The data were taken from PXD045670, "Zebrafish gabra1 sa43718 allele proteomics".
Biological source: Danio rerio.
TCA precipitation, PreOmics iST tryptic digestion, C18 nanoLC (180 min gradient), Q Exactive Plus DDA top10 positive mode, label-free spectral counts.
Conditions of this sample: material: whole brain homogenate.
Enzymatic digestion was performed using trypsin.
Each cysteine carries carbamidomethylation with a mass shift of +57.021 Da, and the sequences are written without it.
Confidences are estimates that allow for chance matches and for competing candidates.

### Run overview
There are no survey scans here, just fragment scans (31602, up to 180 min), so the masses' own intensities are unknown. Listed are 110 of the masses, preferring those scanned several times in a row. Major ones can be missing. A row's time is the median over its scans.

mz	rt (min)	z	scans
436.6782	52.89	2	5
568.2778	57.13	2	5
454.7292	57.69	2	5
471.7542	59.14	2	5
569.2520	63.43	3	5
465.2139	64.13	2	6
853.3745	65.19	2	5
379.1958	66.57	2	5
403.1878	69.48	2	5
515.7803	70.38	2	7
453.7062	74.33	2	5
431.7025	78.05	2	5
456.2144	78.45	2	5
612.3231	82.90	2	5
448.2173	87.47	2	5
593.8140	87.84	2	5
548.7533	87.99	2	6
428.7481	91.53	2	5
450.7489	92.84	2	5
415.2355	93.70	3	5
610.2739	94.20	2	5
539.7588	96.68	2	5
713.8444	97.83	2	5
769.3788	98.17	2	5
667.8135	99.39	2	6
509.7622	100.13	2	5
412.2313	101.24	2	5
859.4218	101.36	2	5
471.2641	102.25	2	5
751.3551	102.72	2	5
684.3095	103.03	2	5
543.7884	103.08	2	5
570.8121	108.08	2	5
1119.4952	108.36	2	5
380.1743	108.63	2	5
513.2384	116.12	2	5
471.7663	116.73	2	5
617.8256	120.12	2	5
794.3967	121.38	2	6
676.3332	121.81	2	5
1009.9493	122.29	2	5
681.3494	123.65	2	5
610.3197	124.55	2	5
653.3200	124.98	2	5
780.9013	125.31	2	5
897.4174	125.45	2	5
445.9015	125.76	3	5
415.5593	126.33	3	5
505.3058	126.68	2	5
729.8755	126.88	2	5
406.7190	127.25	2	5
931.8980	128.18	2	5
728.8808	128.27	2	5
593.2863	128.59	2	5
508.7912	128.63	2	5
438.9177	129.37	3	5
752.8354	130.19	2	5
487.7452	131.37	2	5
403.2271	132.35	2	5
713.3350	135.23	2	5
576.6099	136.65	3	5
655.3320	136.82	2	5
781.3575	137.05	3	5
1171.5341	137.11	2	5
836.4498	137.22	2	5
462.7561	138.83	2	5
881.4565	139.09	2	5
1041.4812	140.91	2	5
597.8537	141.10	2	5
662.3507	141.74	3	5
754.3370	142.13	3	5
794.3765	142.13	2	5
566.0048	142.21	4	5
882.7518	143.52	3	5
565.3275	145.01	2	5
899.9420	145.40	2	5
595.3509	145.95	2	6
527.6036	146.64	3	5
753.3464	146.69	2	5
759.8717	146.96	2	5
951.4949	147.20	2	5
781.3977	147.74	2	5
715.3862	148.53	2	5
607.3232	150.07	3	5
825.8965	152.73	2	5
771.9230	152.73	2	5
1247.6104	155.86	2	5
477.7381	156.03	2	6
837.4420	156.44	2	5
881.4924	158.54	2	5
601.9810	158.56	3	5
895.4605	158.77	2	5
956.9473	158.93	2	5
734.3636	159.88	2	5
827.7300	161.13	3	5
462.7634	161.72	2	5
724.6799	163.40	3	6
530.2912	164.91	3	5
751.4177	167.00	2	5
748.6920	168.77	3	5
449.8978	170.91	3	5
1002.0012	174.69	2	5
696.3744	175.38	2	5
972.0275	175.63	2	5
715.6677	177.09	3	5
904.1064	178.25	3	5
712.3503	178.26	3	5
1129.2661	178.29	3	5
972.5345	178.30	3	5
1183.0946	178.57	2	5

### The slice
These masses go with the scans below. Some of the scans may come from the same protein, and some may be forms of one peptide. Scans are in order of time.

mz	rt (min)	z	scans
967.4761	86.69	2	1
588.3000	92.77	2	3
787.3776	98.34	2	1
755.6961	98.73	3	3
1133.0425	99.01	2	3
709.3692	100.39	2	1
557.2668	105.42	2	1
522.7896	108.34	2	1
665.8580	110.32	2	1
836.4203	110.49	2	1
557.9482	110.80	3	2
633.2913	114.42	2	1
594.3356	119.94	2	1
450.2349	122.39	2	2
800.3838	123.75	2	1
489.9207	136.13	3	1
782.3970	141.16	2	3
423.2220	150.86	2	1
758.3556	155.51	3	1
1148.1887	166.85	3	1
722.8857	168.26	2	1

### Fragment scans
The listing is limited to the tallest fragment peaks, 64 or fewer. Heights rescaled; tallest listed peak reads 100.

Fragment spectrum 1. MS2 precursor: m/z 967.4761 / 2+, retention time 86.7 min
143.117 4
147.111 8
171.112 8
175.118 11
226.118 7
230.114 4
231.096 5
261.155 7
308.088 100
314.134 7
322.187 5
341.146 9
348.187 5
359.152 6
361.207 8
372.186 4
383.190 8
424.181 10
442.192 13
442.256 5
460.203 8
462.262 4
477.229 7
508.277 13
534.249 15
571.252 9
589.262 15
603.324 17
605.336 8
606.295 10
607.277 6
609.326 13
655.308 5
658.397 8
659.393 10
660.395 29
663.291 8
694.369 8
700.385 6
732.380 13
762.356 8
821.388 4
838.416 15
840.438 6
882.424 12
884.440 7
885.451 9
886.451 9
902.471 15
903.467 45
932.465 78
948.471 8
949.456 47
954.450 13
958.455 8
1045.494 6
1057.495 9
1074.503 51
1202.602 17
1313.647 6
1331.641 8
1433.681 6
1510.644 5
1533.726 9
First choice: AVTETTEKPSQVEGSENK (confidence 99%)
From: Novel protein (si:ch211-51e12.7, Q5TYZ7)
Peak annotations: y1 = 147.111; y2 = 261.155; y4 = 477.229; y5 = 534.249; y6 = 663.291; y7 = 762.356; y10 = 1074.503; y11 = 1202.602; y12 = 1331.641; y14 = 1533.726; y16^2+ = 882.424; b2 = 171.112; y3-H2O = 372.186; y4-NH3 = 460.203; b4-H2O = 383.190; a2 = 143.117; p-H2O^2+ = 958.455

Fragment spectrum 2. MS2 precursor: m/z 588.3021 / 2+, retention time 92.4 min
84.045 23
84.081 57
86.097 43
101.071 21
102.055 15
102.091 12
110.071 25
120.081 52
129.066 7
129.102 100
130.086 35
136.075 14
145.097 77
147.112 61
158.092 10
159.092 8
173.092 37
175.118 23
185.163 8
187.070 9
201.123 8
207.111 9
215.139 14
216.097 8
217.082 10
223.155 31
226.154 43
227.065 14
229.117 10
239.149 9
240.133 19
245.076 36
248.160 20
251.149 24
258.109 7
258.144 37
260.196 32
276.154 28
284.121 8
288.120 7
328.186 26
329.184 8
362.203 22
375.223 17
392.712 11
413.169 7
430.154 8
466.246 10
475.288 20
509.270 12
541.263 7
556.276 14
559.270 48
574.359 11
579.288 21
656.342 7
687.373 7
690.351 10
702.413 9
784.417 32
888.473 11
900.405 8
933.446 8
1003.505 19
First choice: TADGEQVINTK (confidence 99%)
From: Dihydrolipoyl dehydrogenase (dldh, Q803L1)
Peak annotations: y1 = 147.112; y2 = 248.160; y3 = 362.203; y4 = 475.288; y5 = 574.359; y6 = 702.413; y8 = 888.473; y9 = 1003.505; b2 = 173.092; b3 = 288.120; y1-H2O = 129.102; y1-NH3 = 130.086; a2 = 145.097; p-H2O^2+ = 579.288; internal INT = 329.184; internal DGEQ = 430.154; E-H2O immonium = 84.045; K-NH3 immonium = 84.081; L/I immonium = 86.097; Q immonium = 101.071; E immonium = 102.055

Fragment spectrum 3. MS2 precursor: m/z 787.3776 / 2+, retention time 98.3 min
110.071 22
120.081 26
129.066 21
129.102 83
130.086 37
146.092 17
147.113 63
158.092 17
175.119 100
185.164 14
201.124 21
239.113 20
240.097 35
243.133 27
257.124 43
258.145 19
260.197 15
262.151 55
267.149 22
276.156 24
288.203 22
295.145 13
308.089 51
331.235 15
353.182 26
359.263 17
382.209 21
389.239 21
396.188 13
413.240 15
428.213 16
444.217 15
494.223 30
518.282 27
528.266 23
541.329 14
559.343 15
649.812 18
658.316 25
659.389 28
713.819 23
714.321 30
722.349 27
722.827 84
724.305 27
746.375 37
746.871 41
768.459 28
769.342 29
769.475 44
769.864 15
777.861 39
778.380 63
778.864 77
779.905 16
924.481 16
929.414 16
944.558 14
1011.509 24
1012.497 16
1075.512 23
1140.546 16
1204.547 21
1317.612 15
First choice: QQLESSM[Oxidation]HVELEK (confidence 99%)
From: UTP--glucose-1-phosphate uridylyltransferase (ugp2b, A0A8M1P748)
Peak annotations: y1 = 147.113; y2 = 276.156; y3 = 389.239; y4 = 518.282; y9 = 1075.512; y10 = 1204.547; y11 = 1317.612; b2 = 257.124; b11^2+ = 649.812; b12^2+ = 714.321; y1-H2O = 129.102; y1-NH3 = 130.086; y2-H2O = 258.145; y8-CH4SO = 924.481; y9-CH4SO = 1011.509; y10-CH4SO = 1140.546; b2-H2O = 239.113; b2-NH3 = 240.097; b3-NH3 = 353.182; p-H2O^2+ = 778.380; p-NH3^2+ = 778.864; H immonium = 110.071

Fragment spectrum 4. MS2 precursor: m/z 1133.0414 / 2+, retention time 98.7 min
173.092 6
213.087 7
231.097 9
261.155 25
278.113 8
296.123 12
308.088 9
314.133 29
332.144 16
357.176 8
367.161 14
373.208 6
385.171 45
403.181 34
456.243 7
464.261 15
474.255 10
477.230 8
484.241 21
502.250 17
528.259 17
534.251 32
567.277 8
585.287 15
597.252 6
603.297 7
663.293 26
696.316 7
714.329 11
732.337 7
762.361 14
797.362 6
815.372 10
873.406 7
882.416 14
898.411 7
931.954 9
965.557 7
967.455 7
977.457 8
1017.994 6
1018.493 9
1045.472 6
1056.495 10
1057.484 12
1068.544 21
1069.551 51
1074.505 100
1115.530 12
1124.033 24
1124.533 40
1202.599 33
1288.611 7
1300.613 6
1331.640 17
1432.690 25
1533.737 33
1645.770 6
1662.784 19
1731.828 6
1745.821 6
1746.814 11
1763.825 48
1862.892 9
Relative to scan 1, the neutral mass is about 331.13 Da heavier. Recurring here: scan 1's y5, y6, y7, y10, y11, y12, y14 and y16^2+. Moved by the same mass: that scan's b2 to 502.250 (b5 here).
First choice: ETTAVTETTEKPSQVEGSENK (confidence 99%)
From: Novel protein (si:ch211-51e12.7, Q5TYZ7)
Peak annotations: y2 = 261.155; y4 = 477.230; y5 = 534.251; y6 = 663.293; y7 = 762.361; y9 = 977.457; y10 = 1074.505; y11 = 1202.599; y12 = 1331.640; y13 = 1432.690; y14 = 1533.737; y15 = 1662.784; y16 = 1763.825; y16^2+ = 882.416; y17 = 1862.892; y17^2+ = 931.954; y19^2+ = 1017.994; b2 = 231.097; b3 = 332.144; b4 = 403.181; b5 = 502.250; b6 = 603.297; b7 = 732.337; b16 = 1731.828; y10-H2O = 1056.495; y10-NH3 = 1057.484; y16-H2O = 1745.821; y16-NH3 = 1746.814; b2-H2O = 213.087; b3-H2O = 314.133; b4-H2O = 385.171; b5-H2O = 484.241; b6-H2O = 585.287; b7-H2O = 714.329; b8-H2O = 815.372; b10-H2O = 1045.472; a5 = 474.255; p-H2O^2+ = 1124.033; p-NH3^2+ = 1124.533; internal TA = 173.092; internal QVE = 357.176; internal TTAV = 373.208; internal TEKP = 456.243; y19^2+ 13C = 1018.493

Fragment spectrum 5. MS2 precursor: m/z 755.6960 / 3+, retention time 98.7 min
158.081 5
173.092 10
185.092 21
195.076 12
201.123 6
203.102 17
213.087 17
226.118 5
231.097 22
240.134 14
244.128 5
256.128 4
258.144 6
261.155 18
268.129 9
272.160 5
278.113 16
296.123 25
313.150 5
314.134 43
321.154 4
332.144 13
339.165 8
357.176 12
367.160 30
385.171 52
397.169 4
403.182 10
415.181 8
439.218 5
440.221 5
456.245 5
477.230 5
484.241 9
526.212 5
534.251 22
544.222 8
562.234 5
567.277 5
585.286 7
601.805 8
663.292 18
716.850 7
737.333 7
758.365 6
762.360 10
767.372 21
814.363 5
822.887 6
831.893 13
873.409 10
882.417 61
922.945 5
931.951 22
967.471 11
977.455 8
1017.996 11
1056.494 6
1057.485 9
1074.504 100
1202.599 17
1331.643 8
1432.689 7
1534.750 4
The same neutral mass as scan 4, in a different charge state and at about the same time. Shared peaks include that scan's y9, y10, y11, y12, y13, y16^2+, y17^2+ and y19^2+.
First choice: ETTAVTETTEKPSQVEGSENK (confidence 99%)
From: Novel protein (si:ch211-51e12.7, Q5TYZ7)
Peak annotations: y2 = 261.155; y4 = 477.230; y5 = 534.251; y6 = 663.292; y7 = 762.360; y9 = 977.455; y10 = 1074.504; y11 = 1202.599; y11^2+ = 601.805; y12 = 1331.643; y13 = 1432.689; y13^2+ = 716.850; y14^2+ = 767.372; y15^2+ = 831.893; y16^2+ = 882.417; y17^2+ = 931.951; y18^2+ = 967.471; y19^2+ = 1017.996; b2 = 231.097; b3 = 332.144; b4 = 403.182; y2-NH3 = 244.128; y10-H2O = 1056.494; y10-NH3 = 1057.485; y14-H2O^2+ = 758.365; y15-H2O^2+ = 822.887; y17-H2O^2+ = 922.945; b2-H2O = 213.087; b3-H2O = 314.134; b4-H2O = 385.171; b5-H2O = 484.241; b6-H2O = 585.286; a2 = 203.102; internal TA = 173.092; internal PS = 185.092; internal VT = 201.123; internal EK-H2O = 240.134; internal EK = 258.144; internal TAV = 272.160; internal PSQ = 313.150; internal QVE-H2O = 339.165; internal QVE = 357.176; internal TEKP = 456.245

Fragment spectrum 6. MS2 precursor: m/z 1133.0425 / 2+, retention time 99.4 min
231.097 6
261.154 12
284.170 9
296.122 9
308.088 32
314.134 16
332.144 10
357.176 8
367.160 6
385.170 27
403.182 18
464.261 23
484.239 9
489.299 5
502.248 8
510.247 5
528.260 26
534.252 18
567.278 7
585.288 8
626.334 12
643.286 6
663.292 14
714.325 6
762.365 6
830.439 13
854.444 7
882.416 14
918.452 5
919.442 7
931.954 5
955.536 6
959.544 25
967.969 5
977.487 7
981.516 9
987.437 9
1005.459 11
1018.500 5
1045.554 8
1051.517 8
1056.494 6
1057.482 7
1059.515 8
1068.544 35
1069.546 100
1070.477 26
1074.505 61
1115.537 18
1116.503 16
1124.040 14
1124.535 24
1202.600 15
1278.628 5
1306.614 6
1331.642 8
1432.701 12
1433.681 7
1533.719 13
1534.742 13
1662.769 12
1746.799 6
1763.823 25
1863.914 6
The same precursor as scan 4. Shared peaks include that scan's y11, y12, y13, y14, y15, y16, y16^2+ and y17^2+.
First choice: ETTAVTETTEKPSQVEGSENK (confidence 99%)
From: Novel protein (si:ch211-51e12.7, Q5TYZ7)
Peak annotations: y2 = 261.154; y5 = 534.252; y6 = 663.292; y7 = 762.365; y10 = 1074.505; y11 = 1202.600; y12 = 1331.642; y13 = 1432.701; y14 = 1533.719; y15 = 1662.769; y16 = 1763.823; y16^2+ = 882.416; y17^2+ = 931.954; b2 = 231.097; b3 = 332.144; b4 = 403.182; b5 = 502.248; y10-H2O = 1056.494; y10-NH3 = 1057.482; y16-NH3 = 1746.799; y20-H2O^2+ = 1059.515; b3-H2O = 314.134; b4-H2O = 385.170; b5-H2O = 484.239; b6-H2O = 585.288; b7-H2O = 714.325; p-H2O^2+ = 1124.040; p-NH3^2+ = 1124.535; internal QVE = 357.176

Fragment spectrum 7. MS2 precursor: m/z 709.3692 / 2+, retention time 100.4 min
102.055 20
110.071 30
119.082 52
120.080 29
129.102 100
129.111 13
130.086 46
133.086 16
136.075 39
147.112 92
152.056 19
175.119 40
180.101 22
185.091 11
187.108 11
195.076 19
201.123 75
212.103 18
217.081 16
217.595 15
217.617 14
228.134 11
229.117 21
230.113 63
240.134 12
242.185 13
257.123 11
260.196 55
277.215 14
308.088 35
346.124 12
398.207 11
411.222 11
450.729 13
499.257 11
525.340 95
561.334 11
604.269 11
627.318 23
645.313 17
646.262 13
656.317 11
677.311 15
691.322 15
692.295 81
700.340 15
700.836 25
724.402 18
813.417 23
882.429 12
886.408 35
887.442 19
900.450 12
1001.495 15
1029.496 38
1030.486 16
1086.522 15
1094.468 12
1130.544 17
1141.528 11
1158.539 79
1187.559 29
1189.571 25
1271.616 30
First choice: NREVQSVSEEIK (confidence 99%)
From: Cytoskeleton-associated protein 4 (ckap4, Q6NW47)
Peak annotations: y1 = 147.112; y2 = 260.196; b4 = 499.257; b5 = 627.318; b7 = 813.417; b8 = 900.450; b8^2+ = 450.729; b9 = 1029.496; b10 = 1158.539; b11 = 1271.616; y1-H2O = 129.102; y1-NH3 = 130.086; y2-H2O = 242.185; y10-NH3 = 1130.544; b7-H2O^2+ = 398.207; a9 = 1001.495; internal SEE = 346.124; E immonium = 102.055

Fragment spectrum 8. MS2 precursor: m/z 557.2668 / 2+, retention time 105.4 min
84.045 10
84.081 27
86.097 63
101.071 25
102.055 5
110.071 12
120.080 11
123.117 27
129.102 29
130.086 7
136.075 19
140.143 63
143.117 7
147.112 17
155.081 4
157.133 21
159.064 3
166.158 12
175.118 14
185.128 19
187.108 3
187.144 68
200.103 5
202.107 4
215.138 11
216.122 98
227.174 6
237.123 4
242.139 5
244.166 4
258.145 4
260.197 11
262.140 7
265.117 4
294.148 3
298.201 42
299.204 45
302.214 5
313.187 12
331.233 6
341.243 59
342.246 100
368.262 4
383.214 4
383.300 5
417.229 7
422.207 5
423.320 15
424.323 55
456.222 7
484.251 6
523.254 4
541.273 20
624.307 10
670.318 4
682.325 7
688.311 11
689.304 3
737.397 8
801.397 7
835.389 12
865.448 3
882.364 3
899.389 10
First choice: TINDFTM[Oxidation]QK (confidence 99%)
From: Slow myosin heavy chain 1 isoform X1 (smyhc1, A0ACD6B7H9)
Peak annotations: y1 = 147.112; y3 = 422.207; y4 = 523.254; y5 = 670.318; y7 = 899.389; b2 = 215.138; y1-H2O = 129.102; y1-NH3 = 130.086; y2-NH3 = 258.145; y7-CH4SO = 835.389; y7-NH3 = 882.364; a2 = 187.144; Q-NH3 immonium = 84.045; K-NH3 immonium = 84.081; L/I immonium = 86.097; Q immonium = 101.071; F immonium = 120.080

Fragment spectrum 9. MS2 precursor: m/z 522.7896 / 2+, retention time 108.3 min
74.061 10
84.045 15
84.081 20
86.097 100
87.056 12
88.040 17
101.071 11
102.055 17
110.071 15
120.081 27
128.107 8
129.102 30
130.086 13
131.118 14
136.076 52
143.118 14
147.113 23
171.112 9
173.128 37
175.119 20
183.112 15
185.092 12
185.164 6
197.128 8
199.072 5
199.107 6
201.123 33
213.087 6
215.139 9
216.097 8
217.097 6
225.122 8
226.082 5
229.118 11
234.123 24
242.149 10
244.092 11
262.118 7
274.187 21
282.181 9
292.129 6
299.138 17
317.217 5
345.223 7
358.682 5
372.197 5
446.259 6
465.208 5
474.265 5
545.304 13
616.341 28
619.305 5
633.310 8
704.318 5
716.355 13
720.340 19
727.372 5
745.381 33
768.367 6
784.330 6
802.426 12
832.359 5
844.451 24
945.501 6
First choice: VTVEAAEAVR (confidence 99%)
From: Isocitrate dehydrogenase [NADP] (idh1, Q802Y2)
Peak annotations: y1 = 175.119; y2 = 274.187; y3 = 345.223; y4 = 474.265; y5 = 545.304; y6 = 616.341; y7 = 745.381; y8 = 844.451; y9 = 945.501; b2 = 201.123; y7-H2O = 727.372; b2-H2O = 183.112; b3-H2O = 282.181; a2 = 173.128; T immonium = 74.061; E-H2O immonium = 84.045; E immonium = 102.055

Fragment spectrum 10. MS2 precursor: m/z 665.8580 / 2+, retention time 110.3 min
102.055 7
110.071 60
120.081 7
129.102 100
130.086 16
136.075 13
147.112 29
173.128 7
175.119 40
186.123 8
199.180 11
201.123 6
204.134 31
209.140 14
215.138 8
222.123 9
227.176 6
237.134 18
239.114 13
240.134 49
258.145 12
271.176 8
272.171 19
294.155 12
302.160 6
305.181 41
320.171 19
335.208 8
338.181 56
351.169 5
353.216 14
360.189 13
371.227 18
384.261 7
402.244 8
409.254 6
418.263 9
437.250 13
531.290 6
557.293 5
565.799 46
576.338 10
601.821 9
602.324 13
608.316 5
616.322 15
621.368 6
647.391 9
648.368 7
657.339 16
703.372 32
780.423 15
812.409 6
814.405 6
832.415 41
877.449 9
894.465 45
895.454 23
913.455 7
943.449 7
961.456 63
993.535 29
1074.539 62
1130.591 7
First choice: VTHVNGFGTITGK (confidence 99%)
From: Dihydrolipoyl dehydrogenase (dldh, Q803L1)
Peak annotations: y1 = 147.112; y2 = 204.134; y3 = 305.181; y4 = 418.263; y6 = 576.338; y8 = 780.423; y9 = 894.465; y10 = 993.535; y11 = 1130.591; y11^2+ = 565.799; y12^2+ = 616.322; b2 = 201.123; b3 = 338.181; b4 = 437.250; b6 = 608.316; b8 = 812.409; b9 = 913.455; y1-H2O = 129.102; y1-NH3 = 130.086; y2-H2O = 186.123; b3-H2O = 320.171; a2 = 173.128; a4 = 409.254; p-NH3^2+ = 657.339; internal HV-CO = 209.140; internal TI = 215.138; internal HV = 237.134; internal TH = 239.114; H immonium = 110.071; F immonium = 120.081
Likely interfering peptide: EKLEETAENLR, 2+, precursor 666.34. Ions: y1 = 175.119; b2 = 258.145; b3 = 371.227; y3 = 402.244; y4 = 531.290; y5 = 602.324; y6 = 703.372; y7 = 832.415; y8 = 961.456; y9 = 1074.539

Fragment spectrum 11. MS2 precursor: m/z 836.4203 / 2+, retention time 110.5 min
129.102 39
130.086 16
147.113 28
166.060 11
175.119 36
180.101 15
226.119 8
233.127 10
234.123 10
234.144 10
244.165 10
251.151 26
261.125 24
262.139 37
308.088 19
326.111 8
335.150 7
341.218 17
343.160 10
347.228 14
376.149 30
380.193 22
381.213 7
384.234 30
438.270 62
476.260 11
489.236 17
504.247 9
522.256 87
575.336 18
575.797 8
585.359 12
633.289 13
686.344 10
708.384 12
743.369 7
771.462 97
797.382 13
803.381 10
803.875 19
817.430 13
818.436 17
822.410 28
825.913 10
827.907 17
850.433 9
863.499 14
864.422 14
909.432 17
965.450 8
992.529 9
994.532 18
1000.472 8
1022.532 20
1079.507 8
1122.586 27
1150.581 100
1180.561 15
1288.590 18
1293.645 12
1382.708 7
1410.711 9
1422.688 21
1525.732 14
First choice: INRPPEDSIQPYDK (confidence 99%)
From: UTP--glucose-1-phosphate uridylyltransferase (ugp2b, A0A8M1P748)
Peak annotations: y1 = 147.113; y2 = 262.139; y4 = 522.256; y7 = 850.433; y8 = 965.450; y11 = 1288.590; b3 = 384.234; b7 = 822.410; b8 = 909.432; b9 = 1022.532; b10 = 1150.581; b10^2+ = 575.797; b12 = 1410.711; b13 = 1525.732; y1-H2O = 129.102; y1-NH3 = 130.086; y4-H2O = 504.247; y5-NH3 = 633.289; a9 = 994.532; a10 = 1122.586; a12 = 1382.708; p-NH3^2+ = 827.907; internal PYD = 376.149

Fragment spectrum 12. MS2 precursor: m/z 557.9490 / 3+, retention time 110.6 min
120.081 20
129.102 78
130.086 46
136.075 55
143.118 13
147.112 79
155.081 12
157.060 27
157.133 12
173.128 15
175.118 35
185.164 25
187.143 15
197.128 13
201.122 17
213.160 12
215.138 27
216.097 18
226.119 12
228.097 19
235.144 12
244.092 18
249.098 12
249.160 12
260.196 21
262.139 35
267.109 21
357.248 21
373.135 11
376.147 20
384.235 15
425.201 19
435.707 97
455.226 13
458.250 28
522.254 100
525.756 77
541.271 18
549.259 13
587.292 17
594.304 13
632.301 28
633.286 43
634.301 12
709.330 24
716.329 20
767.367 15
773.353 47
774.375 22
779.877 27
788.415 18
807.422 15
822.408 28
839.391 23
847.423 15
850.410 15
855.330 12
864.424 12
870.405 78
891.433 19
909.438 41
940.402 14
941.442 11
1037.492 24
Same neutral mass as scan 11, in a different charge state and at about the same time. Recurring here: scan 11's b3, b7, b8, y1, y2 and y4.
First choice: INRPPEDSIQPYDK (confidence 99%)
From: UTP--glucose-1-phosphate uridylyltransferase (ugp2b, A0A8M1P748)
Peak annotations: y1 = 147.112; y2 = 262.139; y3 = 425.201; y4 = 522.254; y13^2+ = 779.877; b3 = 384.235; b7 = 822.408; b8 = 909.438; b8^2+ = 455.226; y1-H2O = 129.102; y1-NH3 = 130.086; y5-H2O = 632.301; y5-NH3 = 633.286; b8-H2O = 891.433; internal PYD = 376.147; Y immonium = 136.075

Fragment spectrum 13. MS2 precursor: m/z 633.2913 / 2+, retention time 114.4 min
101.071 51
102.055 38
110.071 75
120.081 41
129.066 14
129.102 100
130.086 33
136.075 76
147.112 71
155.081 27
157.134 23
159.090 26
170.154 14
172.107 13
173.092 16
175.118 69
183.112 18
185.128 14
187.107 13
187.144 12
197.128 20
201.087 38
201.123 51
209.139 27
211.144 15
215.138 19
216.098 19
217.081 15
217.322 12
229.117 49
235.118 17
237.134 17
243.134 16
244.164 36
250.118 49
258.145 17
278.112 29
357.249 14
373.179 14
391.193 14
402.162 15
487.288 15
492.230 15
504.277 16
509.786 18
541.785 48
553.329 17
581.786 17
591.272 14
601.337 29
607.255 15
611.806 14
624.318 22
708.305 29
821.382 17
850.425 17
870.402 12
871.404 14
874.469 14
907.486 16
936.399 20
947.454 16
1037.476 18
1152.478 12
First choice: IDTDLTDTDEK (confidence 99%)
From: Replication timing regulatory factor 1 (rif1, B0UY57)
Peak annotations: y1 = 147.112; y4 = 492.230; y5 = 607.255; y6 = 708.305; y7 = 821.382; y8 = 936.399; y9 = 1037.476; y10 = 1152.478; b2 = 229.117; y1-H2O = 129.102; y1-NH3 = 130.086; y2-H2O = 258.145; y3-H2O = 373.179; a2 = 201.123; E immonium = 102.055

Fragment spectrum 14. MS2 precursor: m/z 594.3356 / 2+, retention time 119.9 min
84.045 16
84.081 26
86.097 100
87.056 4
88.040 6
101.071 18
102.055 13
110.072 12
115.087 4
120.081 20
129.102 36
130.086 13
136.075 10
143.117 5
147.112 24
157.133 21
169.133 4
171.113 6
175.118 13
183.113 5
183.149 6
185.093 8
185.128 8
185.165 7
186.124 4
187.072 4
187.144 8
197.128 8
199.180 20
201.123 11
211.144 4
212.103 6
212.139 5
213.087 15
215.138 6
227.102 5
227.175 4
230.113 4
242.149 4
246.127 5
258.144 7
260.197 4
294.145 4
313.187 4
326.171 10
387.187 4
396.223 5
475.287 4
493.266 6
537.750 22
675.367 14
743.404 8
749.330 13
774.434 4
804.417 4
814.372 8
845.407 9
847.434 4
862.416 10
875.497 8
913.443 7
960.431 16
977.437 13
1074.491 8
First choice: AIQTVAESLQK (confidence 99%)
From: non-specific serine/threonine protein kinase (akt1, M4MD44)
Peak annotations: y1 = 147.112; y4 = 475.287; y6 = 675.367; y7 = 774.434; b2 = 185.128; b3 = 313.187; y1-H2O = 129.102; y1-NH3 = 130.086; y2-NH3 = 258.144; y9-H2O^2+ = 493.266; b4-H2O = 396.223; a2 = 157.133; internal VAES = 387.187; E-H2O immonium = 84.045; K-NH3 immonium = 84.081; L/I immonium = 86.097; Q immonium = 101.071; E immonium = 102.055

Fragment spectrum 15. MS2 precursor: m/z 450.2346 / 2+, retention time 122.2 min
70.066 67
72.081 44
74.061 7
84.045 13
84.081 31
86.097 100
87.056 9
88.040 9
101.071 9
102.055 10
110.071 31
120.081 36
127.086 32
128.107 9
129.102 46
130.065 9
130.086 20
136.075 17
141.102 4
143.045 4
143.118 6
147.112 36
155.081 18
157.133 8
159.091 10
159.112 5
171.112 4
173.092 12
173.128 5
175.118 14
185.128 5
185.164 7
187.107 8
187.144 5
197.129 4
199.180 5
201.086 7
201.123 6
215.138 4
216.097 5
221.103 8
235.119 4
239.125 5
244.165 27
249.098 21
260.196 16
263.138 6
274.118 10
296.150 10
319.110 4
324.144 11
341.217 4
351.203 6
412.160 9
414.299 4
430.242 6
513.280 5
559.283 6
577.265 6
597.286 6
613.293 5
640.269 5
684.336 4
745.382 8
First choice: GPSVEWPK (confidence 75%) / another sequence or form (confidence 25%)
From: UTP--glucose-1-phosphate uridylyltransferase (ugp2b, A0A8M1P748), if the peptide is right
Peak annotations: y1 = 147.112; y2 = 244.165; y3 = 430.242; y4 = 559.283; y6 = 745.382; b2 = 155.081; y1-H2O = 129.102; y1-NH3 = 130.086; a2 = 127.086; P immonium = 70.066; V immonium = 72.081; E-H2O immonium = 84.045; K-NH3 immonium = 84.081; E immonium = 102.055; W immonium = 159.091

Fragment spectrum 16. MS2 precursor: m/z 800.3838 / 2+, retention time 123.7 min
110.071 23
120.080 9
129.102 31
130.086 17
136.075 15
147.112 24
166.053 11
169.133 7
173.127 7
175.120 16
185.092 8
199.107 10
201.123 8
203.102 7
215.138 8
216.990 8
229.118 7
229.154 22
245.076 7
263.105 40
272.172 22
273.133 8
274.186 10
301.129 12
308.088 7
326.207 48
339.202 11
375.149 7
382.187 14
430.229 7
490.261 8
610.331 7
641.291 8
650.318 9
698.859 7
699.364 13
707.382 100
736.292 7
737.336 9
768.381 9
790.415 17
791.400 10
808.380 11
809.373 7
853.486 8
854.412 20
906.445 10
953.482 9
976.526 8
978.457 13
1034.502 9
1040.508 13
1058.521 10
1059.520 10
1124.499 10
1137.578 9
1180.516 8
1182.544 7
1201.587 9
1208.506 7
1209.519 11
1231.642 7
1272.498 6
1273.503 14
First choice: TTLDESVM[Oxidation]PPPSGPR (confidence 90%)
From: RAD21 cohesin complex component b (rad21b, Q1L8E1)
Peak annotations: y1 = 175.120; y2 = 272.172; y6 = 610.331; y7 = 707.382; y8 = 854.412; y9 = 953.482; y10 = 1040.508; b2 = 203.102; y8-CH4SO = 790.415; b2-H2O = 185.092; p-CH4SO^2+ = 768.381

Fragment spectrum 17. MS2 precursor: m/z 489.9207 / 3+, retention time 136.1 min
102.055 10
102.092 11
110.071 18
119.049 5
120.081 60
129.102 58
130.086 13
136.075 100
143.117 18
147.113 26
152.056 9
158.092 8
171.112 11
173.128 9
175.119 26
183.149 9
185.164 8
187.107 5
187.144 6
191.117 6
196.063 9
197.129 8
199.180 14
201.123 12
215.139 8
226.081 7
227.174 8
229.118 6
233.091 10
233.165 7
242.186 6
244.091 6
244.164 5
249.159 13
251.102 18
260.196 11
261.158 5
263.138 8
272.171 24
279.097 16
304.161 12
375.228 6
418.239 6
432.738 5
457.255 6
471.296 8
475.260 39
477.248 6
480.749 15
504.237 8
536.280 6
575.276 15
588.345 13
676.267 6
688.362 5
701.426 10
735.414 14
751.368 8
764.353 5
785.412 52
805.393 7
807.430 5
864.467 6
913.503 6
First choice: YDYLKPIAAEER (confidence 99%)
From: ATP synthase F(0) complex subunit e, mitochondrial (atp5mea, A7YY99)
Peak annotations: y1 = 175.119; y2 = 304.161; y4 = 504.237; y5 = 575.276; y6 = 688.362; y7 = 785.412; y8 = 913.503; y8^2+ = 457.255; b2 = 279.097; y1-NH3 = 158.092; a2 = 251.102; E immonium = 102.055; Y immonium = 136.075

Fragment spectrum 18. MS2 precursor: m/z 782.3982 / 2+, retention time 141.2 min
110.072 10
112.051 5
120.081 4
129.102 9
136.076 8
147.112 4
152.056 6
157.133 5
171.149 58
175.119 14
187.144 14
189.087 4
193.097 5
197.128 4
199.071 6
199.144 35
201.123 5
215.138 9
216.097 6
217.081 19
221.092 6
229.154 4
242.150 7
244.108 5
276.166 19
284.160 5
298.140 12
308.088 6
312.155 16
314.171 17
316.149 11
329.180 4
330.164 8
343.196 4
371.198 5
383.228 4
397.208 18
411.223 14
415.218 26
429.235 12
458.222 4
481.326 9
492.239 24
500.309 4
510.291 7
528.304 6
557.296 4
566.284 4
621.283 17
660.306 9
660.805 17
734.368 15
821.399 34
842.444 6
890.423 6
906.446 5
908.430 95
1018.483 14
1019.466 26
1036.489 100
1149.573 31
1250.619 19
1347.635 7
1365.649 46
First choice: VVDTLQSSLESETR (confidence 99%)
From: Slow myosin heavy chain 1 isoform X1 (smyhc1, A0ACD6B7H9)
Peak annotations: y1 = 175.119; y2 = 276.166; y4 = 492.239; y5 = 621.283; y6 = 734.368; y7 = 821.399; y8 = 908.430; y9 = 1036.489; y10 = 1149.573; y11 = 1250.619; y12 = 1365.649; b2 = 199.144; b3 = 314.171; b4 = 415.218; b5 = 528.304; y8-H2O = 890.423; y9-H2O = 1018.483; y9-NH3 = 1019.466; y10-H2O^2+ = 566.284; y12-H2O = 1347.635; b4-H2O = 397.208; b5-H2O = 510.291; a2 = 171.149; a5 = 500.309; internal TL-CO = 187.144; internal DT-CO = 189.087; internal TL-H2O = 197.128; internal DT-H2O = 199.071; internal SL = 201.123; internal TL = 215.138; internal QS = 216.097; internal DT = 217.081; internal LQ = 242.150; internal VDT-H2O = 298.140; internal DTL-H2O = 312.155; internal VDT = 316.149; internal LQS = 329.180; internal DTL = 330.164; internal TLQ = 343.196; internal VDTL = 429.235; internal DTLQ = 458.222

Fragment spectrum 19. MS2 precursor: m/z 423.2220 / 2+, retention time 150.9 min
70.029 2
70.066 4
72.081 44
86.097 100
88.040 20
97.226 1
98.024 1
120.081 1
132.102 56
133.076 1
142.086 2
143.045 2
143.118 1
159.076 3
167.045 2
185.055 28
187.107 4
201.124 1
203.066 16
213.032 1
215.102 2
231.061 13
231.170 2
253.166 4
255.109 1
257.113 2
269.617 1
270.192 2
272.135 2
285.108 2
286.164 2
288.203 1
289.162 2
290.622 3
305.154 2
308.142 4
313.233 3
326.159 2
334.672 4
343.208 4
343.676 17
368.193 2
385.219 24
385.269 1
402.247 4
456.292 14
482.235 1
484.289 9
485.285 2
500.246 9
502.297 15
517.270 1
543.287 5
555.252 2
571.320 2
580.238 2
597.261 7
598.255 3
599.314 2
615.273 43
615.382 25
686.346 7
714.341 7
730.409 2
First choice: DDLINAGK (confidence 90%)
From: Mannosyl (Beta-1,4-)-glycoprotein beta-1,4-N-acetylglucosaminyltransferase (mgat3a, Q502K4)
Peak annotations: y5 = 502.297; y6 = 615.382; y7 = 730.409; b2 = 231.061; y2-NH3 = 187.107; a1 = 88.040; a2 = 203.066; L/I immonium = 86.097

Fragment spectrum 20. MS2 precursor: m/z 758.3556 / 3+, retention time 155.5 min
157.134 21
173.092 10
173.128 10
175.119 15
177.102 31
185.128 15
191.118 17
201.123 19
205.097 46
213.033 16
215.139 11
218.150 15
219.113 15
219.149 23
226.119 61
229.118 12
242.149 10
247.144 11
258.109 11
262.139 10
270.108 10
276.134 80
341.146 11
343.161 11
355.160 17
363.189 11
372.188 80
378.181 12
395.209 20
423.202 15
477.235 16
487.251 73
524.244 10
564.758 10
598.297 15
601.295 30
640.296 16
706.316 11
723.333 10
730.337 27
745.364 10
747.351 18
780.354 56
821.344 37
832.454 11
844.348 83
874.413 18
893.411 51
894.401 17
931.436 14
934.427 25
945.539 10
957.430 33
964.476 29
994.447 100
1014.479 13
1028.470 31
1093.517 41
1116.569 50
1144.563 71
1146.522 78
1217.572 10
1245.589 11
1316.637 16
First choice: FVVHDFEGTGGVALGM[Oxidation]YNTDK (confidence 99%)
From: Isocitrate dehydrogenase [NADP] (idh1, Q802Y2)
Peak annotations: y2 = 262.139; y3 = 363.189; y4 = 477.235; y5 = 640.296; y7 = 844.348; y8 = 957.430; y9 = 1028.470; b2 = 247.144; b5 = 598.297; b6 = 745.364; b7 = 874.413; b8 = 931.436; b11 = 1146.522; b12 = 1245.589; b13 = 1316.637; y3-H2O^2+ = 173.092; y6-CH4SO = 723.333; y7-CH4SO = 780.354; y9-CH4SO = 964.476; b9-H2O = 1014.479; b11-H2O^2+ = 564.758; a2 = 219.149; internal ALG = 242.149
Likely interfering peptide: GFAFVTYENPGDAK, 2+, precursor 758.36. Ions: b2 = 205.097; y2 = 218.150; b3 = 276.134; b4 = 423.202; y5 = 487.251; y6 = 601.295; y7 = 730.337; y9 = 994.447; y10 = 1093.517

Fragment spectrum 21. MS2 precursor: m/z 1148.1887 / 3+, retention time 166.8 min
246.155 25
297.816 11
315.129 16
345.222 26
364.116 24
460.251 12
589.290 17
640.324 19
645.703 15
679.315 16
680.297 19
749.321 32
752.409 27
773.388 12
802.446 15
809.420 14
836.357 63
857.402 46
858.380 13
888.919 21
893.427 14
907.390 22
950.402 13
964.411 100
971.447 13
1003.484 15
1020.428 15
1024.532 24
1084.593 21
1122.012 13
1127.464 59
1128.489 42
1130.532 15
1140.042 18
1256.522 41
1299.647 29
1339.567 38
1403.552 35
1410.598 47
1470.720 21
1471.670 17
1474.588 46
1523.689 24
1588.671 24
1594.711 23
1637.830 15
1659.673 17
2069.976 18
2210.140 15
First choice: MLGAHILGSGAGEM[Dioxidation]INEAALAM[Oxidation]EYGASCEDVAR (confidence 60%) / M[Dioxidation]LGAHILGSGAGEMINEAALAM[Oxidation]EYGASCEDVAR (confidence 20%) / another sequence or form (confidence 20%)
The doubt is over which residue is modified.
From: Dihydrolipoyl dehydrogenase (dldh, Q803L1), if the peptide is right
Peak annotations (top candidate): y2 = 246.155; y3 = 345.222; y4 = 460.251; y5 = 589.290; y6 = 749.321; y7 = 836.357; y8 = 907.390; y9 = 964.411; y10 = 1127.464; y11 = 1256.522; y12 = 1403.552; y13 = 1474.588; y27^2+ = 1410.598; b14^2+ = 679.315; b15 = 1470.720; b17^2+ = 857.402; y15-CH4SO = 1594.711; internal NEA = 315.129

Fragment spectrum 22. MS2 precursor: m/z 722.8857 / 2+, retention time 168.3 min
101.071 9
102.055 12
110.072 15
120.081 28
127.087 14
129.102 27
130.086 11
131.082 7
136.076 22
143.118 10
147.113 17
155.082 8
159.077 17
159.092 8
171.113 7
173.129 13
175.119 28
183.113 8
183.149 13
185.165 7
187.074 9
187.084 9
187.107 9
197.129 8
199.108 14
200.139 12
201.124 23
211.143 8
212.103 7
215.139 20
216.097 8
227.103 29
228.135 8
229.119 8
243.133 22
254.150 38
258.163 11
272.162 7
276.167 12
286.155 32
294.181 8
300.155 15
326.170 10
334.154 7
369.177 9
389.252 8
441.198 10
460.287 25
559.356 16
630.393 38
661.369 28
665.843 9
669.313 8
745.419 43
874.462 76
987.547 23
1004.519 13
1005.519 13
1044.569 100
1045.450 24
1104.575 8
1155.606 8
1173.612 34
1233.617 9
First choice: ASLEGLEDAVALTR (confidence 99%)
From: Cytoskeleton-associated protein 4 (ckap4, Q6NW47)
Peak annotations: y1 = 175.119; y2 = 276.167; y3 = 389.252; y4 = 460.287; y5 = 559.356; y6 = 630.393; y7 = 745.419; y8 = 874.462; y9 = 987.547; y10 = 1044.569; y11 = 1173.612; b2 = 159.077; b3 = 272.162; y11-H2O = 1155.606; b3-H2O = 254.150; a2 = 131.082; internal GL-CO = 143.118; internal GL = 171.113; internal SL-CO = 173.129; internal SL-H2O = 183.113; internal LT-H2O = 197.129; internal SL = 201.124; internal LT = 215.139; internal LE = 243.133; internal LEG = 300.155; E immonium = 102.055

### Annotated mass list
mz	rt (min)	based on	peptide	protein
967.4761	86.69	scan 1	AVTETTEKPSQVEGSENK	si:ch211-51e12.7
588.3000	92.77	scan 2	TADGEQVINTK	dldh
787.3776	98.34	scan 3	QQLESSM[Oxidation]HVELEK	ugp2b
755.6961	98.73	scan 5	ETTAVTETTEKPSQVEGSENK	si:ch211-51e12.7
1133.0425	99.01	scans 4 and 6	ETTAVTETTEKPSQVEGSENK	si:ch211-51e12.7
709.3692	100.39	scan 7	NREVQSVSEEIK	ckap4
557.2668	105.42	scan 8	TINDFTM[Oxidation]QK	smyhc1
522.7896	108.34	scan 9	VTVEAAEAVR	idh1
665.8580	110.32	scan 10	VTHVNGFGTITGK	dldh
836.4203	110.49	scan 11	INRPPEDSIQPYDK	ugp2b
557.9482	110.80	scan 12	INRPPEDSIQPYDK	ugp2b
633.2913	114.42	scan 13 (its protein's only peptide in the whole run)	IDTDLTDTDEK	rif1 (rests on one peptide)
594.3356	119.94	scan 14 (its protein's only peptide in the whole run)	AIQTVAESLQK	akt1 (rests on one peptide)
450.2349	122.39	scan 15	GPSVEWPK (uncertain)	ugp2b, if the peptide is right
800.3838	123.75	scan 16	TTLDESVM[Oxidation]PPPSGPR	rad21b
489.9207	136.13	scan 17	YDYLKPIAAEER	atp5mea
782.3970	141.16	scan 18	VVDTLQSSLESETR	smyhc1
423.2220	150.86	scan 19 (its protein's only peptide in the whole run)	DDLINAGK	mgat3a (rests on one peptide)
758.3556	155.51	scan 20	FVVHDFEGTGGVALGM[Oxidation]YNTDK	idh1
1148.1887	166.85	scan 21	MLGAHILGSGAGEM[Dioxidation]INEAALAM[Oxidation]EYGASCEDVAR (uncertain)	dldh, if the peptide is right
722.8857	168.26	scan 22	ASLEGLEDAVALTR	ckap4

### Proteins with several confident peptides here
- Scans 1, 4, 5 and 6: 2 peptides of Novel protein (si:ch211-51e12.7, Q5TYZ7). These scans cover residues 10-30 of its 198 residues.
- Scans 2 and 10: 2 peptides of Dihydrolipoyl dehydrogenase (dldh, Q803L1). These scans cover residues 146-158 and 165-175 of its 507 residues. Scan 21 may belong here too.
- Scans 3, 11 and 12: 2 peptides of UTP--glucose-1-phosphate uridylyltransferase (ugp2b, A0A8M1P748). These scans cover residues 72-84 and 124-137 of its 554 residues. Scan 15 may belong here too.
- Scans 7 and 22: 2 peptides of Cytoskeleton-associated protein 4 (ckap4, Q6NW47). These scans cover residues 103-116 and 257-268 of its 421 residues.
- Scans 8 and 18: 2 peptides of Slow myosin heavy chain 1 isoform X1 (smyhc1, A0ACD6B7H9). These scans cover residues 1271-1279 and 1595-1608 of its 1938 residues.
- Scans 9 and 20: 2 peptides of Isocitrate dehydrogenase [NADP] (idh1, Q802Y2). These scans cover residues 70-79 and 181-201 of its 429 residues.